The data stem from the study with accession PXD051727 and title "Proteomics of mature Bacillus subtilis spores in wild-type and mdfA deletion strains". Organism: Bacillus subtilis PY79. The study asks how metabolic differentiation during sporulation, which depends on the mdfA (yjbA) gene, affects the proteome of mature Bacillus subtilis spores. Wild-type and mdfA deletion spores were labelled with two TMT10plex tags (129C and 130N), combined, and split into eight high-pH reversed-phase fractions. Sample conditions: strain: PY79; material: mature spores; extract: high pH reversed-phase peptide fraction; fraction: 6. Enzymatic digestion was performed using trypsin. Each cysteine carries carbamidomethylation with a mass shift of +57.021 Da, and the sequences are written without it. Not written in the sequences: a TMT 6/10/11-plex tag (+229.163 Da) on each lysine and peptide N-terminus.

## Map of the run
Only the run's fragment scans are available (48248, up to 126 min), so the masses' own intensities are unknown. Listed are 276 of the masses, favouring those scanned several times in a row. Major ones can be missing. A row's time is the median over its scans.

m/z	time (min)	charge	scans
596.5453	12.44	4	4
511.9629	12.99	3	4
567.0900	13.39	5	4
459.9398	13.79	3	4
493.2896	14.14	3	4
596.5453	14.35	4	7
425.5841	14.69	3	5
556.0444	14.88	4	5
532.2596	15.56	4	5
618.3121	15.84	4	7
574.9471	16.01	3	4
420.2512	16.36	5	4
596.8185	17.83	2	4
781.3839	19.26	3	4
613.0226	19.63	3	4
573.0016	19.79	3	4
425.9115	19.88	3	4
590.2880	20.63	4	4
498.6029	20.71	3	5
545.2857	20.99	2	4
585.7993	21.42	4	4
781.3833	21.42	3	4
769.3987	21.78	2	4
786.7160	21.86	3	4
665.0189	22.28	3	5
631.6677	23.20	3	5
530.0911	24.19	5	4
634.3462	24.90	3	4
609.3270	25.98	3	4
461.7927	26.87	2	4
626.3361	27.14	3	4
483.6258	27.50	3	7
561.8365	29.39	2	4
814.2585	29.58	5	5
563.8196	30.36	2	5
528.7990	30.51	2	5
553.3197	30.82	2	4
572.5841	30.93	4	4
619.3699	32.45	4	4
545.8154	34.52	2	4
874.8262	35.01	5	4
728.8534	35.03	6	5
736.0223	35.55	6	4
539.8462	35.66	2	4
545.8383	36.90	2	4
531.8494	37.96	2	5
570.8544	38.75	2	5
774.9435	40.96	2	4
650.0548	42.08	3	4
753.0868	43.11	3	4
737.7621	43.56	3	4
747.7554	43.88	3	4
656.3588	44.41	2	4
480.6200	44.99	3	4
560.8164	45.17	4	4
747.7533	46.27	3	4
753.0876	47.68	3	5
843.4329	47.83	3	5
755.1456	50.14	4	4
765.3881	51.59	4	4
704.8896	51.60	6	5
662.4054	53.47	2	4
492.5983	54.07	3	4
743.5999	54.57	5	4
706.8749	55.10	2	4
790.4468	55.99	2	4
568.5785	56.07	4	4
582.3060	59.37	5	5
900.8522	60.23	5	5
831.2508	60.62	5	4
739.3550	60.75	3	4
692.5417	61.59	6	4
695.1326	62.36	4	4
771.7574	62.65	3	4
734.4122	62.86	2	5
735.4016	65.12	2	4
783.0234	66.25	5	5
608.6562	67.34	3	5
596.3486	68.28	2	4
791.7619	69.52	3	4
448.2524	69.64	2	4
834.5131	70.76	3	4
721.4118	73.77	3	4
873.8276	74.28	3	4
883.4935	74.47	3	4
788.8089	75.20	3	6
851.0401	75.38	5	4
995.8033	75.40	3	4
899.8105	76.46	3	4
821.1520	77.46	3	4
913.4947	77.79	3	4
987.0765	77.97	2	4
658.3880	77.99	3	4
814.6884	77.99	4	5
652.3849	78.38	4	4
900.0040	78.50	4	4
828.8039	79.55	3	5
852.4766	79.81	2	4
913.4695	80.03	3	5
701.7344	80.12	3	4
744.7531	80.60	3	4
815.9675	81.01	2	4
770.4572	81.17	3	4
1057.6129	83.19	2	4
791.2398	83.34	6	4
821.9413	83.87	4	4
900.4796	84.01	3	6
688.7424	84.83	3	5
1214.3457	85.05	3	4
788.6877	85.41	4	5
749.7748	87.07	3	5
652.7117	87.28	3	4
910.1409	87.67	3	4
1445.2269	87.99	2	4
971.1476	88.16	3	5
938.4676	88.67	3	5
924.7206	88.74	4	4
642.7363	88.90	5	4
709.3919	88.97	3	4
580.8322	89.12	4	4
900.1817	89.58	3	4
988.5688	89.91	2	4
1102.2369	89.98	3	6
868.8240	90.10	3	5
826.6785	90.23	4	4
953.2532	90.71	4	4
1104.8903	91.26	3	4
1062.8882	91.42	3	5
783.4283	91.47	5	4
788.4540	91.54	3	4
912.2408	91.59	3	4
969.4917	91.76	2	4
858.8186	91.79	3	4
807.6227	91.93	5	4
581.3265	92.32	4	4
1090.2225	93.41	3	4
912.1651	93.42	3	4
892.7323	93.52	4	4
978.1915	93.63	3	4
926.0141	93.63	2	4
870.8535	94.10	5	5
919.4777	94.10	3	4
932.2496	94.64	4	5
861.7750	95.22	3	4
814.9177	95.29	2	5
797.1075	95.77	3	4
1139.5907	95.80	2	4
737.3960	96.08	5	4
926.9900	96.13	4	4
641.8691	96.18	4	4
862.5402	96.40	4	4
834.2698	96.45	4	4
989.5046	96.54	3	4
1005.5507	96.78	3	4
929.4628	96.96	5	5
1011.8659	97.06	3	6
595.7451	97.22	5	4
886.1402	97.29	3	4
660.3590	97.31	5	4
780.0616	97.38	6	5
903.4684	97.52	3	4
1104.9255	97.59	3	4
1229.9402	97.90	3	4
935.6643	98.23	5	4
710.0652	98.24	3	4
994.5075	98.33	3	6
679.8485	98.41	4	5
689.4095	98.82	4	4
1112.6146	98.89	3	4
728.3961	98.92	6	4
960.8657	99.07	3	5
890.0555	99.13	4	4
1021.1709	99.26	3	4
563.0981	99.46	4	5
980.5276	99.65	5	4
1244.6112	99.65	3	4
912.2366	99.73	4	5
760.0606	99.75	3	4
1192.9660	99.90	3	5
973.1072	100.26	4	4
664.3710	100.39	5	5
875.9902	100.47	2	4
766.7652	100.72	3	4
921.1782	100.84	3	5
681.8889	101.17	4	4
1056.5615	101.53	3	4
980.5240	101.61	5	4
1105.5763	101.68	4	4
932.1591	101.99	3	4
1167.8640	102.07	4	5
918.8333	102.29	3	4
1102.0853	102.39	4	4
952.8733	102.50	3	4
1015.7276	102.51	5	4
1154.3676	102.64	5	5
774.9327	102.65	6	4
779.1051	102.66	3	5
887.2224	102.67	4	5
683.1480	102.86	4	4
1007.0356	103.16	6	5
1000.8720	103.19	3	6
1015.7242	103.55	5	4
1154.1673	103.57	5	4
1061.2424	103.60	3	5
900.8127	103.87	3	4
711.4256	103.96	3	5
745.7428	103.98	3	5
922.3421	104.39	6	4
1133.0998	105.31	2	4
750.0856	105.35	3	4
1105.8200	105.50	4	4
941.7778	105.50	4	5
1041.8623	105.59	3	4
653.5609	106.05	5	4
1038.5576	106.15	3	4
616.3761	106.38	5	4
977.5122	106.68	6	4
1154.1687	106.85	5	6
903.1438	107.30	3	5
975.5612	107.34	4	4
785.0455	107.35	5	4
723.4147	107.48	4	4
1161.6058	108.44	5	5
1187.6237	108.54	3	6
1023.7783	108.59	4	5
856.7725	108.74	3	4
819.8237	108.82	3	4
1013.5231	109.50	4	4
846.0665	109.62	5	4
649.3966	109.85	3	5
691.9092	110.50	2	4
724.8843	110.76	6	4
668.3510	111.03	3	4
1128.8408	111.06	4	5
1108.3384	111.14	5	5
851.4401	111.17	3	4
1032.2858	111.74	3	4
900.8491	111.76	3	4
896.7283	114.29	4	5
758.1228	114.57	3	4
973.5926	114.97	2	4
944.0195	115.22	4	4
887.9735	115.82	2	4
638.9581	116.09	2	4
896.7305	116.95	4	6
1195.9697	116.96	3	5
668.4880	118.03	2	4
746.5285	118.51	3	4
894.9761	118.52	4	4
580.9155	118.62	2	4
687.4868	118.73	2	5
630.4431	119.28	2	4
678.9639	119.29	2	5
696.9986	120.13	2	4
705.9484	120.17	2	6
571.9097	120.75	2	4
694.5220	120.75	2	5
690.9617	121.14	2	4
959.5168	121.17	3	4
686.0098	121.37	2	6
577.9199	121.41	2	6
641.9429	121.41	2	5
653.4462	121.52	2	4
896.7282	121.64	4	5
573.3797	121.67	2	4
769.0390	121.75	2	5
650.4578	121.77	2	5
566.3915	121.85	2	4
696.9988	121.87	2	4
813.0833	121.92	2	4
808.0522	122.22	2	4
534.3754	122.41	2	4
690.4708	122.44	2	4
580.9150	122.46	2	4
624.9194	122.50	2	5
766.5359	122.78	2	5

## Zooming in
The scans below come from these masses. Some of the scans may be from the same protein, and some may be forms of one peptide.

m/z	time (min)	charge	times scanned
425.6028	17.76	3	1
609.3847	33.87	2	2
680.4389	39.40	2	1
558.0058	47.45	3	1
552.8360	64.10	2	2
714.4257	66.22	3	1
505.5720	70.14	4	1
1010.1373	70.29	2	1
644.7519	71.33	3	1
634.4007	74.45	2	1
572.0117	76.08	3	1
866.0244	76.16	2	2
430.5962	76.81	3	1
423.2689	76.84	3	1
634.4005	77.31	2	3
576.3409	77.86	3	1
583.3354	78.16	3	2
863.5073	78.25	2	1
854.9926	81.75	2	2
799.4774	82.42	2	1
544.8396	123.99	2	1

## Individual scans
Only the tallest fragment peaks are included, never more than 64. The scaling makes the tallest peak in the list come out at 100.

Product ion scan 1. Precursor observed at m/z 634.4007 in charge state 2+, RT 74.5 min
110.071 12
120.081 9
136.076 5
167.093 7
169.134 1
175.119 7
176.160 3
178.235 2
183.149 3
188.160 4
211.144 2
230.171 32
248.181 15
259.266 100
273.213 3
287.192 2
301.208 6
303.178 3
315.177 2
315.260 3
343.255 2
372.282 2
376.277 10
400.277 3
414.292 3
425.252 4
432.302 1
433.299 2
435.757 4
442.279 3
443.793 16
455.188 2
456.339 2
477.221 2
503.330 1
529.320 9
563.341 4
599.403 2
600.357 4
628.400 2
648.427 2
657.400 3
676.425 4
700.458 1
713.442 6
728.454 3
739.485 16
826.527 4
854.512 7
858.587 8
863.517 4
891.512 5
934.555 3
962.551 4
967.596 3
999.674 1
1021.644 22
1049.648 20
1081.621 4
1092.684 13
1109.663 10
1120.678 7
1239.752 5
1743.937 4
Explained peaks:
175.119  y1
230.171  tag ion
273.213  a1
301.208  b1
414.292  b2
425.252  y4-NH3
442.279  y4
529.320  b3
600.357  b4
713.442  b5
739.485  y7
826.527  b6
854.512  y8
967.596  y9
Assignment: AIDALIPIGR
P(correct): 99%
Source protein: ATP synthase subunit alpha (atpA, P37808)

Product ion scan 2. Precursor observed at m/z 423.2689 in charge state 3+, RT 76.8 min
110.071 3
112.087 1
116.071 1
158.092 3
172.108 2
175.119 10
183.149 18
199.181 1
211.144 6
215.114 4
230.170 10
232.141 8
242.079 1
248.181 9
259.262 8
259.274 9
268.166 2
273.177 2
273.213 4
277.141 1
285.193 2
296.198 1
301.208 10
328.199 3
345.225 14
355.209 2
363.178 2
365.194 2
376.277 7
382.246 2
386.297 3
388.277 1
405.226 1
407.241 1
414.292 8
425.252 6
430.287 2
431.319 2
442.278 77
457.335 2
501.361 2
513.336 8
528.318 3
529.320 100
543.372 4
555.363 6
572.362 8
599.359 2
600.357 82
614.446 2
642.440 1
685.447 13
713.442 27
Same neutral mass as scan 1, in a different charge state, but 2 min later. The peaks in common include scan 1's b1, b2, b3, b4, b5, y1 and y4.
Explained peaks:
112.087  immonium R-NH3
158.092  y1-NH3
175.119  y1
183.149  IP-CO internal
211.144  IP internal
215.114  y2-NH3
230.170  tag ion
232.141  y2
268.166  PIG internal
273.213  a1
301.208  b1
328.199  y3-NH3
345.225  y3
386.297  a2
414.292  b2
425.252  y4-NH3
442.278  y4
529.320  b3
555.363  y5
572.362  a4
600.357  b4
685.447  a5
713.442  b5
Assignment: AIDALIPIGR
P(correct): 99%
Source protein: ATP synthase subunit alpha (atpA, P37808)

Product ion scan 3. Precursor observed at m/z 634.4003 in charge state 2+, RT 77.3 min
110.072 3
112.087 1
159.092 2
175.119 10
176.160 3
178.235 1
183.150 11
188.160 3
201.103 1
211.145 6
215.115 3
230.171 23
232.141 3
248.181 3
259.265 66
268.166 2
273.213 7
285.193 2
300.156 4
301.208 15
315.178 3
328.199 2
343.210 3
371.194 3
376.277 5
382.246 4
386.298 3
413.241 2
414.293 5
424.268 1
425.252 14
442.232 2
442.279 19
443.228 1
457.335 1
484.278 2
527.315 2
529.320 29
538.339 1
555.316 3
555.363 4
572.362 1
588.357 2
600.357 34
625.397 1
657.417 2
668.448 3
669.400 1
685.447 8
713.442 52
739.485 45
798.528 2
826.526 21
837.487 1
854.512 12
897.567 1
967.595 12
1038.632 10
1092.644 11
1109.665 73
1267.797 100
The same precursor as scan 1, but 3 min later. Recurring here: scan 1's b4, b5, b6, y1, y4, y7, y8 and y9.
Explained peaks:
112.087  immonium R-NH3
175.119  y1
183.150  IP-CO internal
211.145  IP internal
215.115  y2-NH3
230.171  tag ion
232.141  y2
268.166  PIG internal
273.213  a1
300.156  IDA internal
301.208  b1
328.199  y3-NH3
386.298  a2
413.241  IDAL internal
414.293  b2
424.268  y4-H2O
425.252  y4-NH3
442.279  y4
529.320  b3
538.339  y5-NH3
555.363  y5
572.362  a4
600.357  b4
625.397  prec-H2O^2
668.448  y6
685.447  a5
713.442  b5
739.485  y7
798.528  a6
826.526  b6
837.487  y8-NH3
854.512  y8
967.595  y9
1267.797  prec
Assignment: AIDALIPIGR
P(correct): 99%
Source protein: ATP synthase subunit alpha (atpA, P37808)

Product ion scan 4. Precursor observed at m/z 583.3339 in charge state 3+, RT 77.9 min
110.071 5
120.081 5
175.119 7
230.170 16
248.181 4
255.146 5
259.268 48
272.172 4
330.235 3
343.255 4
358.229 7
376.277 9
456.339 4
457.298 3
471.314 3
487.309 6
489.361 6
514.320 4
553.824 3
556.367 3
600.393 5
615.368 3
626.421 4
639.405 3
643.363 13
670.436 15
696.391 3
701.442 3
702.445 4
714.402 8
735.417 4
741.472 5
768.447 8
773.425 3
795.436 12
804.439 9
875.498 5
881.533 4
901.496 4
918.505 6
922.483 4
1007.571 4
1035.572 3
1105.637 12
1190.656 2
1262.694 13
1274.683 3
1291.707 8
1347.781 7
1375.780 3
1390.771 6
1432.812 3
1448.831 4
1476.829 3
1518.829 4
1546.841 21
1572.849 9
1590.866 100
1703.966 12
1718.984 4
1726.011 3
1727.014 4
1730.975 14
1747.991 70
Explained peaks: no assignments
Assignment: unknown

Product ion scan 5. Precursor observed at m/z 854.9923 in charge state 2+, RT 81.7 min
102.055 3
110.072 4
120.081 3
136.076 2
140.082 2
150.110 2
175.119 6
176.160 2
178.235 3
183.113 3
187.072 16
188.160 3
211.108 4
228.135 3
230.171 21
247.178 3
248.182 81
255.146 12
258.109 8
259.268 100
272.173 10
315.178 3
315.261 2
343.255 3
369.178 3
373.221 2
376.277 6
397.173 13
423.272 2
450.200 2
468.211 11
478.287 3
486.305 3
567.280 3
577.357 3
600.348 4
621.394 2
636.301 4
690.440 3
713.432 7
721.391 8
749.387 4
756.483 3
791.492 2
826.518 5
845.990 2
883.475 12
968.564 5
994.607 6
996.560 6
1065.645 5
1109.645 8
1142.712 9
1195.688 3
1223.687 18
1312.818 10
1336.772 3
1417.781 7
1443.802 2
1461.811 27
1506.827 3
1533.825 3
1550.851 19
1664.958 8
Explained peaks:
102.055  immonium E
175.119  y1
230.171  tag ion
255.146  y2-NH3
258.109  GEA internal
272.173  y2
373.221  y3
486.305  y4
600.348  y5
713.432  y6
826.518  y7
845.990  prec-H2O^2
883.475  b7
968.564  a8
994.607  y9-H2O
996.560  b8
1065.645  y10-H2O
1109.645  b9
1195.688  a10
1223.687  b10
1336.772  b11
Assignment: Q[Ammonia-loss]VGEAVSILNLTPR
P(correct): 65%
Source protein: Large ribosomal subunit protein uL22 (rplV, P42060), if the peptide is right

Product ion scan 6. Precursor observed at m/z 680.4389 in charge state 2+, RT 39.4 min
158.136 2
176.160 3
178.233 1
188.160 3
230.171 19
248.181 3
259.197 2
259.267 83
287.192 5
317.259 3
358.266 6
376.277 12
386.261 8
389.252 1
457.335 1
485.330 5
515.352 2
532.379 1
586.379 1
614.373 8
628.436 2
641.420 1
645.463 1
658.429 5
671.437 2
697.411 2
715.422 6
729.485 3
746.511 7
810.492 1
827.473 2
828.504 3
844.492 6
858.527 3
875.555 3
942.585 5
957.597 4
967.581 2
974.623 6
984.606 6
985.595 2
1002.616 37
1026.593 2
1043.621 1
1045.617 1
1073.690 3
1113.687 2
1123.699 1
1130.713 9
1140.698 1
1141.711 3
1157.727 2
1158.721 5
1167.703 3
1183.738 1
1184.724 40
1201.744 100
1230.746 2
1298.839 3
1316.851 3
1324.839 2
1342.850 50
Explained peaks:
230.171  tag ion
259.197  a1
287.192  b1
358.266  a2
376.277  y1
386.261  b2
457.335  a3
485.330  b3
515.352  y2-NH3
532.379  y2
586.379  a4
614.373  b4
628.436  y3-NH3
645.463  y3
671.437  prec-H2O^2
697.411  b5-H2O
715.422  b5
729.485  y4-NH3
746.511  y4
810.492  b6-H2O
828.504  b6
858.527  y5-NH3
875.555  y5
957.597  y6-NH3
967.581  b7-NH3
974.623  y6
984.606  b7
1073.690  y7
Assignment: GVVETLRK
P(correct): 99%
Source protein: ATP synthase subunit alpha (atpA, P37808)

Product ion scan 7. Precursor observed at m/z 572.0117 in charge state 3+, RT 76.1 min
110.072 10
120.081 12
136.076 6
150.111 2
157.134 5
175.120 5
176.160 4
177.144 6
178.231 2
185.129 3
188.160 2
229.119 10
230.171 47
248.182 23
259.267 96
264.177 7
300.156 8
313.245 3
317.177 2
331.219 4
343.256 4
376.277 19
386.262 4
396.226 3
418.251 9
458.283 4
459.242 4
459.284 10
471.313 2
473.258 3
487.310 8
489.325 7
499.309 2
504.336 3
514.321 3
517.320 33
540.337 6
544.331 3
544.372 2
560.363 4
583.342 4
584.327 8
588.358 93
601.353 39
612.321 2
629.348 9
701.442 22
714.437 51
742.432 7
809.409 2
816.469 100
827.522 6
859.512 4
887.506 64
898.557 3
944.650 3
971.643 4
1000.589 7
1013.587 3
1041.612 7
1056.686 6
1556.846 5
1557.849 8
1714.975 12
Explained peaks:
157.134  AI-CO internal
185.129  AI internal
229.119  ID internal
230.171  tag ion
300.156  AID internal
331.219  b1
376.277  y1
418.251  b2
487.310  y2-NH3
489.325  a3
499.309  b3-H2O
504.336  y2
517.320  b3
560.363  a4
583.342  y3-H2O
584.327  y3-NH3
588.358  b4
601.353  y3
701.442  b5
714.437  y4
816.469  b6
827.522  y5
859.512  a7
887.506  b7
898.557  y6
1000.589  b8
1013.587  y7
Assignment: TSVAIDAILN[Ammonia-loss]QK
P(correct): 70%
Source protein: ATP synthase subunit alpha (atpA, P37808), if the peptide is right

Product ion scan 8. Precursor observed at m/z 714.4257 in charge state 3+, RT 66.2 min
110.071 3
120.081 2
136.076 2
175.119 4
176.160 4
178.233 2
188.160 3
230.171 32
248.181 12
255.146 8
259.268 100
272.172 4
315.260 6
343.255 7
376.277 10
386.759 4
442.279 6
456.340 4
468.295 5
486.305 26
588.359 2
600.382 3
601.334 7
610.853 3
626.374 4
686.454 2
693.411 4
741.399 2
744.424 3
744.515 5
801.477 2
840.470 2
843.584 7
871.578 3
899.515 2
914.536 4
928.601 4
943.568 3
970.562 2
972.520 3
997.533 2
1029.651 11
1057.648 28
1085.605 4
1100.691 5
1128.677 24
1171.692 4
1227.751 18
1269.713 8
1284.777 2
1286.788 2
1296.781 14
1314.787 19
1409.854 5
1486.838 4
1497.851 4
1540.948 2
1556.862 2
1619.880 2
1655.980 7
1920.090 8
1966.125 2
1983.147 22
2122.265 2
Explained peaks:
175.119  y1
230.171  tag ion
255.146  y2-NH3
272.172  y2
386.759  b3^2
468.295  y4-H2O
486.305  y4
601.334  y5
744.515  a3
843.584  a4
871.578  b4
914.536  y8
928.601  b5
1029.651  a6
1057.648  b6
1100.691  a7
1128.677  b7
1227.751  b8
1286.788  a9
1296.781  b9-H2O
1314.787  b9
1409.854  b10-H2O
1497.851  y14
1540.948  b11
1655.980  b12
Assignment: GKQVGEAVSILN[Deamidated]LTPR
P(correct): 99%
Source protein: Large ribosomal subunit protein uL22 (rplV, P42060)

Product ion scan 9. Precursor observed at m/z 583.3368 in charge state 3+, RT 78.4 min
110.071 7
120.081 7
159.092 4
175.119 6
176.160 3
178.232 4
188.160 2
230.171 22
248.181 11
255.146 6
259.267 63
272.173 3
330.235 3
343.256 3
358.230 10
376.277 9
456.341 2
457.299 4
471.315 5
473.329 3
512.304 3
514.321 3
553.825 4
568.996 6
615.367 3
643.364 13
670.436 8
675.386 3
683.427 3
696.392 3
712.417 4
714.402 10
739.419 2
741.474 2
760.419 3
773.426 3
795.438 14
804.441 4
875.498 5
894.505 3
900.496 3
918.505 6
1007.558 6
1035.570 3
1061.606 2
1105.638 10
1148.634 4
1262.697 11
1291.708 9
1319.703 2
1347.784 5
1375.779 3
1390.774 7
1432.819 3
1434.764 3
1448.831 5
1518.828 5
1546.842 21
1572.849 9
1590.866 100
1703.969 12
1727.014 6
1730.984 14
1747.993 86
Explained peaks: no assignments
Assignment: not identified

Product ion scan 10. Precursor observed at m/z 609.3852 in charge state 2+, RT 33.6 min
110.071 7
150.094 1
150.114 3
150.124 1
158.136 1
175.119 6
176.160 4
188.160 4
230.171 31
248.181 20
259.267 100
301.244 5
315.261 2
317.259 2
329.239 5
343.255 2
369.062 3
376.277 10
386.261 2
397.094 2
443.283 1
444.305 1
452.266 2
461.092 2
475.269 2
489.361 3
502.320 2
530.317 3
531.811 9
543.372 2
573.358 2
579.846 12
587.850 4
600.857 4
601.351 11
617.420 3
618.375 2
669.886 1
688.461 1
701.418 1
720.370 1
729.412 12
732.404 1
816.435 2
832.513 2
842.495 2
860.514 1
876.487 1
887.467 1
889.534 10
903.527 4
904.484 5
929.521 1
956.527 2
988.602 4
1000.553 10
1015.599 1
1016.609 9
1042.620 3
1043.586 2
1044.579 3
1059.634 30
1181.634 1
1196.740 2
Explained peaks:
230.171  tag ion
301.244  a1
329.239  b1
376.277  y1
386.261  b2
443.283  b3
489.361  y2
502.320  a4
530.317  b4
573.358  a5
601.351  b5
617.420  y3
688.461  y4
701.418  a6
729.412  b6
832.513  y6
842.495  b7
889.534  y7
Assignment: VGGSAQIK
P(correct): 99%
Source protein: ATP synthase subunit alpha (atpA, P37808)

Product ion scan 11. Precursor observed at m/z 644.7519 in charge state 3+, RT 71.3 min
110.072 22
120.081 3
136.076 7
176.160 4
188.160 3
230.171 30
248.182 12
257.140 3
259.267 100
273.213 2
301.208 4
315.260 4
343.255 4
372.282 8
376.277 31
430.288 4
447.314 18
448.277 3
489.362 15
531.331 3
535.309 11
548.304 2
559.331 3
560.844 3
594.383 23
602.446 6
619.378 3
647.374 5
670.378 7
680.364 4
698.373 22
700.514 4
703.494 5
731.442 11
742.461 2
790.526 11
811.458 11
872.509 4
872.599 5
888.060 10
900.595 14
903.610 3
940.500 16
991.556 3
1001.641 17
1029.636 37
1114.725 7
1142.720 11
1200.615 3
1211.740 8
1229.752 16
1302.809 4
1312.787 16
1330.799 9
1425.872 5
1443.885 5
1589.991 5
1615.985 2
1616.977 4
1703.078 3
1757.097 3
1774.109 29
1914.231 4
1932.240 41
Explained peaks:
230.171  tag ion
315.260  a1
343.255  b1
376.277  y1
489.362  y2
602.446  y3
700.514  b2
703.494  y4
790.526  y5
872.599  a4
900.595  b4
903.610  y6
1001.641  a5
1029.636  b5
1114.725  a6
1142.720  b6
1211.740  b7-H2O
1229.752  b7
1302.809  a8
1312.787  b8-H2O
1330.799  b8
1425.872  b9-H2O
1443.885  b9
1589.991  y10
1932.240  prec
Assignment: IKAEEISTLIK
P(correct): 99%
Source protein: ATP synthase subunit alpha (atpA, P37808)

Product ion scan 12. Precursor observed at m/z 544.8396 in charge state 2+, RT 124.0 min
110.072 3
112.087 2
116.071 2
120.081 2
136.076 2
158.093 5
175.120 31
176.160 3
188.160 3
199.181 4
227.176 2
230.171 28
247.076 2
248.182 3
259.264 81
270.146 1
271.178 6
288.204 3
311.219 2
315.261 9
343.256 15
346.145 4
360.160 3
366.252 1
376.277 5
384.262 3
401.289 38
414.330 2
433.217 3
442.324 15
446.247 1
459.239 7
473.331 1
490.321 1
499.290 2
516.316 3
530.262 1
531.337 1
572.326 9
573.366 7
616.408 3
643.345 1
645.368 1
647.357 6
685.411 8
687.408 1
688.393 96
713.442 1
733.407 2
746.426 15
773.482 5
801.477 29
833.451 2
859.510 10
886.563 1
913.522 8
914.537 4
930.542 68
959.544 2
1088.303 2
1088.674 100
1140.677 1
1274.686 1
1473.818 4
Explained peaks:
112.087  immonium R-NH3
158.093  y1-NH3
175.120  y1
199.181  LI-CO internal
227.176  LI internal
230.171  tag ion
247.076  MD internal
271.178  y2-NH3
288.204  y2
315.261  a1
343.256  b1
346.145  VMD internal
360.160  MDL internal
384.262  y3-NH3
401.289  y3
414.330  a2
442.324  b2
499.290  y4-NH3
516.316  y4
573.366  b3
647.357  y5
688.393  b4
746.426  y6
773.482  a5
801.477  b5
1088.674  prec
Assignment: LVMDLIR
P(correct): 99%
Source protein: Large ribosomal subunit protein uL22 (rplV, P42060)

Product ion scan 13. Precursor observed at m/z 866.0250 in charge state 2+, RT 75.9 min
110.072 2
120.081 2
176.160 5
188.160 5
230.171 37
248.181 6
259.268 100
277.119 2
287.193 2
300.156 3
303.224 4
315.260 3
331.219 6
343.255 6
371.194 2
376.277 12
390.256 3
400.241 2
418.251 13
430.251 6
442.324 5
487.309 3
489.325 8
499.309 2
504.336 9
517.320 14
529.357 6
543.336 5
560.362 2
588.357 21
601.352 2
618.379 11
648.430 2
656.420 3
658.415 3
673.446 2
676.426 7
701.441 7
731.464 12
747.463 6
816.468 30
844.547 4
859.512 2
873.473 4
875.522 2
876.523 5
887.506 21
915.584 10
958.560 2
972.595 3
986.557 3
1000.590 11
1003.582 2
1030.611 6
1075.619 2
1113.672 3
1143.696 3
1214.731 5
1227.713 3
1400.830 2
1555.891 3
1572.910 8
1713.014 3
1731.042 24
Explained peaks:
230.171  tag ion
300.156  AID internal
303.224  a1
331.219  b1
371.194  AIDA internal
376.277  y1
390.256  a2
400.241  b2-H2O
418.251  b2
487.309  y2-NH3
489.325  a3
499.309  b3-H2O
504.336  y2
517.320  b3
560.362  a4
588.357  b4
601.352  y3-NH3
618.379  y3
673.446  a5
701.441  b5
731.464  y4
816.468  b6
844.547  y5
859.512  a7
887.506  b7
915.584  y6
972.595  a8
1000.590  b8
1030.611  y7
1113.672  b9
1143.696  y8
1214.731  y9
1227.713  b10
1400.830  y11
1731.042  prec
Assignment: TSVAIDAILNQK
P(correct): 99%
Source protein: ATP synthase subunit alpha (atpA, P37808)
Likely co-fragmented peptide: LVSFAQQNM[Oxidation]GGGQF/2 at m/z 864.93, with b2 442.324, b3 529.357, b4 676.426, b5 747.463, b6 875.522, b7 1003.582

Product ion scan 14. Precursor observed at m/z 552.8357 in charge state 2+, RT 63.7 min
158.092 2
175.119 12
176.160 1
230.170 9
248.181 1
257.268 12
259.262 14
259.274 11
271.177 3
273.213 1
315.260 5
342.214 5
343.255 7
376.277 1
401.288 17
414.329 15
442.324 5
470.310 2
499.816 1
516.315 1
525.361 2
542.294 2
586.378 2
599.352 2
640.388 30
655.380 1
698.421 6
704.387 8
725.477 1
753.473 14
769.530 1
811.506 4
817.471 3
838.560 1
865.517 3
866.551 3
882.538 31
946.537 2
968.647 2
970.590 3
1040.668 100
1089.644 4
Relative to scan 12, this peptide measures about 15.99 Da heavier. The peaks in common include scan 12's b1, b2, y1, y3 and y4. Shifted by that mass: that scan's b4 to 704.387, b5 to 817.471.
Explained peaks:
158.092  y1-NH3
175.119  y1
230.170  tag ion
271.177  y2-NH3
315.260  a1
343.255  b1
401.288  y3
414.329  a2
442.324  b2
516.315  y4
525.361  b3-CH4SO
599.352  y5-CH4SO
640.388  b4-CH4SO
698.421  y6-CH4SO
704.387  b4
753.473  b5-CH4SO
817.471  b5
866.551  b6-CH4SO
Assignment: LVM[Oxidation]DLIR
P(correct): 99%
Source protein: Large ribosomal subunit protein uL22 (rplV, P42060)

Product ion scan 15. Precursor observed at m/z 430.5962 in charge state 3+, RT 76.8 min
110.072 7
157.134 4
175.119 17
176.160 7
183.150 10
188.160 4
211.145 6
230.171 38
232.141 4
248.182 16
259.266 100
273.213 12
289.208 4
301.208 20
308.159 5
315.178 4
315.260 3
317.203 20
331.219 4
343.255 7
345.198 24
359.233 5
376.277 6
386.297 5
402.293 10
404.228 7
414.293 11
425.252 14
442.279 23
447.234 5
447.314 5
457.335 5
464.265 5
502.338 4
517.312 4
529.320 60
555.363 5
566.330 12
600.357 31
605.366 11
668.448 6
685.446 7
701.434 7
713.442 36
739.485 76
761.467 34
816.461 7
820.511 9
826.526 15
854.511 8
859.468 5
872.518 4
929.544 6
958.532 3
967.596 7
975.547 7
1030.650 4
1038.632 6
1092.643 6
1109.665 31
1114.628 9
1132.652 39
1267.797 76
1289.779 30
Explained peaks: no assignments
Assignment: none found

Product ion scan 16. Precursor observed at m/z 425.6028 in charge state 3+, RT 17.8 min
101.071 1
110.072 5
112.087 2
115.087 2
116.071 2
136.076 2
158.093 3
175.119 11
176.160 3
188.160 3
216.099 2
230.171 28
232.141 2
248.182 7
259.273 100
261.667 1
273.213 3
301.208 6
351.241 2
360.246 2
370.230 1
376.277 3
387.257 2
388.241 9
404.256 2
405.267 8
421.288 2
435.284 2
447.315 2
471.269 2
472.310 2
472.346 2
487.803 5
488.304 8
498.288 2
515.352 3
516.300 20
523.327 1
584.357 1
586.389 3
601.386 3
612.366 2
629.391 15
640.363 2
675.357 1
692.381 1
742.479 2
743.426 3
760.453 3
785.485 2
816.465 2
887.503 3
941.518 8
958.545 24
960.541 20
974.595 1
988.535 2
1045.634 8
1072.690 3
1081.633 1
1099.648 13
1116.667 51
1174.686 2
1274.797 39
Explained peaks:
101.071  immonium Q
112.087  immonium R-NH3
158.093  y1-NH3
175.119  y1
230.171  tag ion
273.213  a1
301.208  b1
360.246  a2
370.230  b2-H2O
388.241  b2
487.803  y6^2
488.304  a3
498.288  b3-H2O
515.352  y2-NH3
516.300  b3
742.479  y4-NH3
743.426  b5
974.595  y6
1274.797  prec
Assignment: ASQINKR
P(correct): 99%
Source protein: Large ribosomal subunit protein uL22 (rplV, P42060)

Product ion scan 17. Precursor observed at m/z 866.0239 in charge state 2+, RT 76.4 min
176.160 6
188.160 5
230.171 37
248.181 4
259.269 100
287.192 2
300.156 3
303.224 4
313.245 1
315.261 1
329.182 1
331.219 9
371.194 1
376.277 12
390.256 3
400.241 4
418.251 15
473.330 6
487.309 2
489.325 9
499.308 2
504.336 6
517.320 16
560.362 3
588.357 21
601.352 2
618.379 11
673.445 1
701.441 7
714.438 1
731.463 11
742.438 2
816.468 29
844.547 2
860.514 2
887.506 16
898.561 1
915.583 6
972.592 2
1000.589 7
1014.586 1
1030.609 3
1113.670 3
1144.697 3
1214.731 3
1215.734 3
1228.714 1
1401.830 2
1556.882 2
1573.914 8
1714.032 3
Same precursor as scan 13. Shared peaks include that scan's y1, y2, y3, y4, y5, y6, y7 and y9.
Explained peaks:
230.171  tag ion
300.156  AID internal
303.224  a1
331.219  b1
371.194  AIDA internal
376.277  y1
390.256  a2
400.241  b2-H2O
418.251  b2
487.309  y2-NH3
489.325  a3
499.308  b3-H2O
504.336  y2
517.320  b3
560.362  a4
588.357  b4
601.352  y3-NH3
618.379  y3
673.445  a5
701.441  b5
714.438  y4-NH3
731.463  y4
816.468  b6
844.547  y5
887.506  b7
898.561  y6-NH3
915.583  y6
972.592  a8
1000.589  b8
1030.609  y7
1113.670  b9
1214.731  y9
1215.734  y9 13C
Assignment: TSVAIDAILNQK
P(correct): 99%
Source protein: ATP synthase subunit alpha (atpA, P37808)

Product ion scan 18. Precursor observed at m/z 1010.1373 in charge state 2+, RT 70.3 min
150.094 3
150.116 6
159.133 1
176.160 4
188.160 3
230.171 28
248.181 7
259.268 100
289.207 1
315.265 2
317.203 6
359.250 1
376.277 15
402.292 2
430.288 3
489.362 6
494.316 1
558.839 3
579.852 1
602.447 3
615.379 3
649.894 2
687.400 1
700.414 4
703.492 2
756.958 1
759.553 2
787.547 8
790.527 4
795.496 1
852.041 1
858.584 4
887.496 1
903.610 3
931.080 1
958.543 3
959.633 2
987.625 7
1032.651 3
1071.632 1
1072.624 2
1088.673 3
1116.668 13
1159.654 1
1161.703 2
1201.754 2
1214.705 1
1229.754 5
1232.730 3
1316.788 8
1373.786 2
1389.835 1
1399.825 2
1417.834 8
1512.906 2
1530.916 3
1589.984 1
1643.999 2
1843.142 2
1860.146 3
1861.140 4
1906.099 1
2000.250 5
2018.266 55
Against scan 11, the neutral mass is about 87.03 Da heavier. Shared peaks include scan 11's y1, y2, y3, y4, y5, y6 and y10. Moved by the same mass: scan 11's b1 to 430.288 (b2 here), b2 to 787.547 (b3 here), b4 to 987.625 (b5 here), b5 to 1116.668 (b6 here), b6 to 1229.754 (b7 here).
Explained peaks:
230.171  tag ion
289.207  a1
317.203  b1
359.250  y1-NH3
376.277  y1
402.292  a2
430.288  b2
489.362  y2
558.839  b6^2
602.447  y3
615.379  b7^2
649.894  b8-H2O^2
700.414  b9-H2O^2
703.492  y4
756.958  b10-H2O^2
759.553  a3
787.547  b3
790.527  y5
795.496  y10^2
852.041  y11^2
858.584  b4
903.610  y6
959.633  a5
987.625  b5
1032.651  y7
1088.673  a6
1116.668  b6
1161.703  y8
1201.754  a7
1229.754  b7
1232.730  y9
1316.788  b8
1389.835  a9
1399.825  b9-H2O
1417.834  b9
1512.906  b10-H2O
1530.916  b10
1589.984  y10
1643.999  b11
Assignment: SIKAEEISTLIK
P(correct): 99%
Source protein: ATP synthase subunit alpha (atpA, P37808)

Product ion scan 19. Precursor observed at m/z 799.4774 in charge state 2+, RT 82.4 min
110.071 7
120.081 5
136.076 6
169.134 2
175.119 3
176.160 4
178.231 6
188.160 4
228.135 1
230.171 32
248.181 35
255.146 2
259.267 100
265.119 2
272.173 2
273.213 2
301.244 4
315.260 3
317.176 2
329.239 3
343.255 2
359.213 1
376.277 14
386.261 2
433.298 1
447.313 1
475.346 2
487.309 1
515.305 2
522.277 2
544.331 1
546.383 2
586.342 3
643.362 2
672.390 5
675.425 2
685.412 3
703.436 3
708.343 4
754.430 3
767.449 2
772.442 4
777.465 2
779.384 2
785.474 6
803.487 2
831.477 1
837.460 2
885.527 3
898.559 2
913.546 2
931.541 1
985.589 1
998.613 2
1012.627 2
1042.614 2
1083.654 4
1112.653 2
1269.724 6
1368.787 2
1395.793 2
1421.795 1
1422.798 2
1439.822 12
Relative to scan 8, this peptide measures about 543.32 Da lighter. Recurring here: scan 8's y1 and y2. Shifted by that mass: that scan's b12 to 1112.653 (b9 here).
Explained peaks:
175.119  y1
230.171  tag ion
255.146  y2-NH3
272.173  y2
301.244  a1
329.239  b1
386.261  b2
487.309  a3
515.305  b3
586.342  b4
685.412  b5
754.430  b6-H2O
772.442  b6
885.527  b7
913.546  y8
998.613  b8
1012.627  y9
1083.654  y10
1112.653  b9
1269.724  y12
Assignment: VGEAVSILNLTPR
P(correct): 90%
Source protein: Large ribosomal subunit protein uL22 (rplV, P42060)

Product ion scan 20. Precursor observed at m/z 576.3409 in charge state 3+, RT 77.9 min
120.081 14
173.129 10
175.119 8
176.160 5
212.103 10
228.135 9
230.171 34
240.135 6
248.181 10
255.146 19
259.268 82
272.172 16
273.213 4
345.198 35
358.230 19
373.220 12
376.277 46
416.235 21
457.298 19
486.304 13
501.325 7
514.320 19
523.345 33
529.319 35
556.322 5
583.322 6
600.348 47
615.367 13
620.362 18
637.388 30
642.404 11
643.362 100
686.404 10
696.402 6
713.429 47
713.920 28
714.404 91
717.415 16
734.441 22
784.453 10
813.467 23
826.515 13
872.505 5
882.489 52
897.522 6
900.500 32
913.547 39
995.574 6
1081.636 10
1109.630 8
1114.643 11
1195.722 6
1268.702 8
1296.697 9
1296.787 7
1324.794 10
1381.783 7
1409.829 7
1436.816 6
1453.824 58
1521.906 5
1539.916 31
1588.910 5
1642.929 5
Explained peaks:
175.119  y1
228.135  LN internal
230.171  tag ion
255.146  y2-NH3
272.172  y2
358.230  b1
373.220  y3
457.298  b2
486.304  y4
514.320  b3
583.322  y5-NH3
600.348  y5
615.367  a4
643.362  b4
686.404  a5
696.402  y6-NH3
713.429  y6
714.404  b5
813.467  b6
826.515  y7
872.505  a7
882.489  b7-H2O
900.500  b7
913.547  y8
995.574  b8-H2O
Assignment: QVGEAVSILNLTPR picked at isotope +1
P(correct): 99%
Source protein: Large ribosomal subunit protein uL22 (rplV, P42060)

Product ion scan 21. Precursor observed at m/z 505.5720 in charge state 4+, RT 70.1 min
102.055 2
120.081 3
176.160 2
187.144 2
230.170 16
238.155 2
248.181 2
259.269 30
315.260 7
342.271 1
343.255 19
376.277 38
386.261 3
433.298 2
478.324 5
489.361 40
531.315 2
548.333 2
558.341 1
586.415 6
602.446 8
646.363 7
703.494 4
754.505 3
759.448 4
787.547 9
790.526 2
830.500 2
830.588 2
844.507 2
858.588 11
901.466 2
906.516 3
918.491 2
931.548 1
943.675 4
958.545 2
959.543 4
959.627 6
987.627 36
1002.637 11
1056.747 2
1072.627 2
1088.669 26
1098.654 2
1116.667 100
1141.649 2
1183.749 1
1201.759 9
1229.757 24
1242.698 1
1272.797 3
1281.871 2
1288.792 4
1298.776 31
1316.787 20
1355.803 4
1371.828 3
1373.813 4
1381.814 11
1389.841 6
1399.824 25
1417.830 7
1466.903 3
Same neutral mass as scan 18, at another charge and at about the same time. Recurring here: that scan's b7, b8, b9, y1, y2, y3, y4 and y5.
Explained peaks:
102.055  immonium E
230.170  tag ion
376.277  y1
489.361  y2
602.446  y3
703.494  y4
787.547  b3
790.526  y5
830.588  a4
858.588  b4
959.627  a5
987.627  b5
1088.669  a6
1098.654  b6-H2O
1116.667  b6
1201.759  a7
1229.757  b7
1288.792  a8
1298.776  b8-H2O
1316.787  b8
1389.841  a9
1399.824  b9-H2O
1417.830  b9
Assignment: SIKAEEISTLIK
P(correct): 98%
Source protein: ATP synthase subunit alpha (atpA, P37808)

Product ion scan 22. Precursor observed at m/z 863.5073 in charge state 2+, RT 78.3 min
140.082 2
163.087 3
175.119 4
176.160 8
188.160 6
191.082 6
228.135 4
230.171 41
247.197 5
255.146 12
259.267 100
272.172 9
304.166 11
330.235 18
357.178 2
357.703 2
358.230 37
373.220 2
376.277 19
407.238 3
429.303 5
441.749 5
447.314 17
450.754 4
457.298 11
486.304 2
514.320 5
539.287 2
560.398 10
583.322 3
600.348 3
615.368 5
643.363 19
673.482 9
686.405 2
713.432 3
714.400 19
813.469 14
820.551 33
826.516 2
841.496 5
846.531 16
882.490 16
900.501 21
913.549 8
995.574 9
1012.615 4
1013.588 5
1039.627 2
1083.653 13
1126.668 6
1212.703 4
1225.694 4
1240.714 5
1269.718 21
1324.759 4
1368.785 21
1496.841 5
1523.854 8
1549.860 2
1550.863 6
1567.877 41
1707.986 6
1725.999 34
Against scan 19, this peptide measures about 128.06 Da heavier. The peaks in common include scan 19's y1, y2, y8, y9, y10 and y12. Shifted by that mass: that scan's b1 to 457.298 (b2 here), b2 to 514.320 (b3 here), b3 to 643.363 (b4 here), b4 to 714.400 (b5 here), b5 to 813.469 (b6 here).
Explained peaks:
175.119  y1
228.135  LN internal
230.171  tag ion
255.146  y2-NH3
272.172  y2
330.235  a1
357.178  VGEA internal
358.230  b1
373.220  y3
429.303  a2
457.298  b2
486.304  y4
514.320  b3
583.322  y5-NH3
600.348  y5
615.368  a4
643.363  b4
686.405  a5
713.432  y6
714.400  b5
813.469  b6
826.516  y7
882.490  b7-H2O
900.501  b7
913.549  y8
995.574  b8-H2O
1012.615  y9
1013.588  b8
1083.653  y10
1126.668  b9
1212.703  y11
1240.714  b10
1269.718  y12
1368.785  y13
1725.999  prec
Assignment: QVGEAVSILNLTPR
P(correct): 99%
Source protein: Large ribosomal subunit protein uL22 (rplV, P42060)

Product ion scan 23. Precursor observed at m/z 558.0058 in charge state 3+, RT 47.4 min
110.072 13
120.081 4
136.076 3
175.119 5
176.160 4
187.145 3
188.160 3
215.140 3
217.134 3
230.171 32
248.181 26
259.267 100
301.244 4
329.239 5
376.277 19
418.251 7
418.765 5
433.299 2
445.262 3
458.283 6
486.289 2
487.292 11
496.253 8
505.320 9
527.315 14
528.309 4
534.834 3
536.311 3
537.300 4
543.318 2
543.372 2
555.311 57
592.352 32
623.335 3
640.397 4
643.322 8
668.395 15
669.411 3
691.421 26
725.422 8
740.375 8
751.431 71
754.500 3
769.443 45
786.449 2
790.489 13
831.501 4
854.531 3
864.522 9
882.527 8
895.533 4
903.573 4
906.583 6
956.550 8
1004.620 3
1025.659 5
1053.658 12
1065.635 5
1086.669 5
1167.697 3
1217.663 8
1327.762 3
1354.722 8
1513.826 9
Explained peaks:
110.072  immonium H
187.145  IT-CO internal
215.140  IT internal
230.171  tag ion
376.277  y1
418.251  b2
505.320  y2
527.315  a3
537.300  b3-H2O
555.311  b3
592.352  y3
640.397  a4
668.395  b4
691.421  y4
751.431  b5-H2O
769.443  b5
790.489  y5
854.531  a6
864.522  b6-H2O
882.527  b6
903.573  y6
1004.620  y7
1167.697  b9
Assignment: TSHITIVVSEK
P(correct): 99%
Source protein: Large ribosomal subunit protein uL22 (rplV, P42060)

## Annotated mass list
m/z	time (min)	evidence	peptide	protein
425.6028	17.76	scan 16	ASQINKR	rplV
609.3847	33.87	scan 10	VGGSAQIK	atpA
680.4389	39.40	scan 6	GVVETLRK	atpA
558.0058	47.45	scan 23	TSHITIVVSEK	rplV
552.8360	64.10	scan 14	LVM[Oxidation]DLIR	rplV
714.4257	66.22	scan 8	GKQVGEAVSILN[Deamidated]LTPR	rplV
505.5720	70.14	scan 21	SIKAEEISTLIK	atpA
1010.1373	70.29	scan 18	SIKAEEISTLIK	atpA
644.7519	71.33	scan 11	IKAEEISTLIK	atpA
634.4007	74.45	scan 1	AIDALIPIGR	atpA
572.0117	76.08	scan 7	TSVAIDAILN[Ammonia-loss]QK (uncertain)	atpA, if the peptide is right
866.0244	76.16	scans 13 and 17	TSVAIDAILNQK	atpA
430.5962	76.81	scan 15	unknown	-
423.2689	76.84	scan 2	AIDALIPIGR	atpA
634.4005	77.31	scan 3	AIDALIPIGR	atpA
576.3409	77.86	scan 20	QVGEAVSILNLTPR picked at isotope +1	rplV
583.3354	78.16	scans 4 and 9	unknown	-
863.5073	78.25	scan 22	QVGEAVSILNLTPR	rplV
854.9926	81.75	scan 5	Q[Ammonia-loss]VGEAVSILNLTPR (uncertain)	rplV, if the peptide is right
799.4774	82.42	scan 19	VGEAVSILNLTPR	rplV
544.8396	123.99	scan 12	LVMDLIR	rplV

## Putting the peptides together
- Scans 1, 2, 3, 6, 10, 11, 13, 17, 18 and 21: 6 peptides of ATP synthase subunit alpha (atpA, P37808). These scans cover residues 2-13, 152-161, 176-187, 207-214 and 366-373 of its 502 residues. Scan 7 may belong here too.
- Scans 8, 12, 14, 16, 19, 20, 22 and 23: 6 peptides of Large ribosomal subunit protein uL22 (rplV, P42060). These scans cover residues 19-41 and 93-110 of its 113 residues. Scan 5 may belong here too.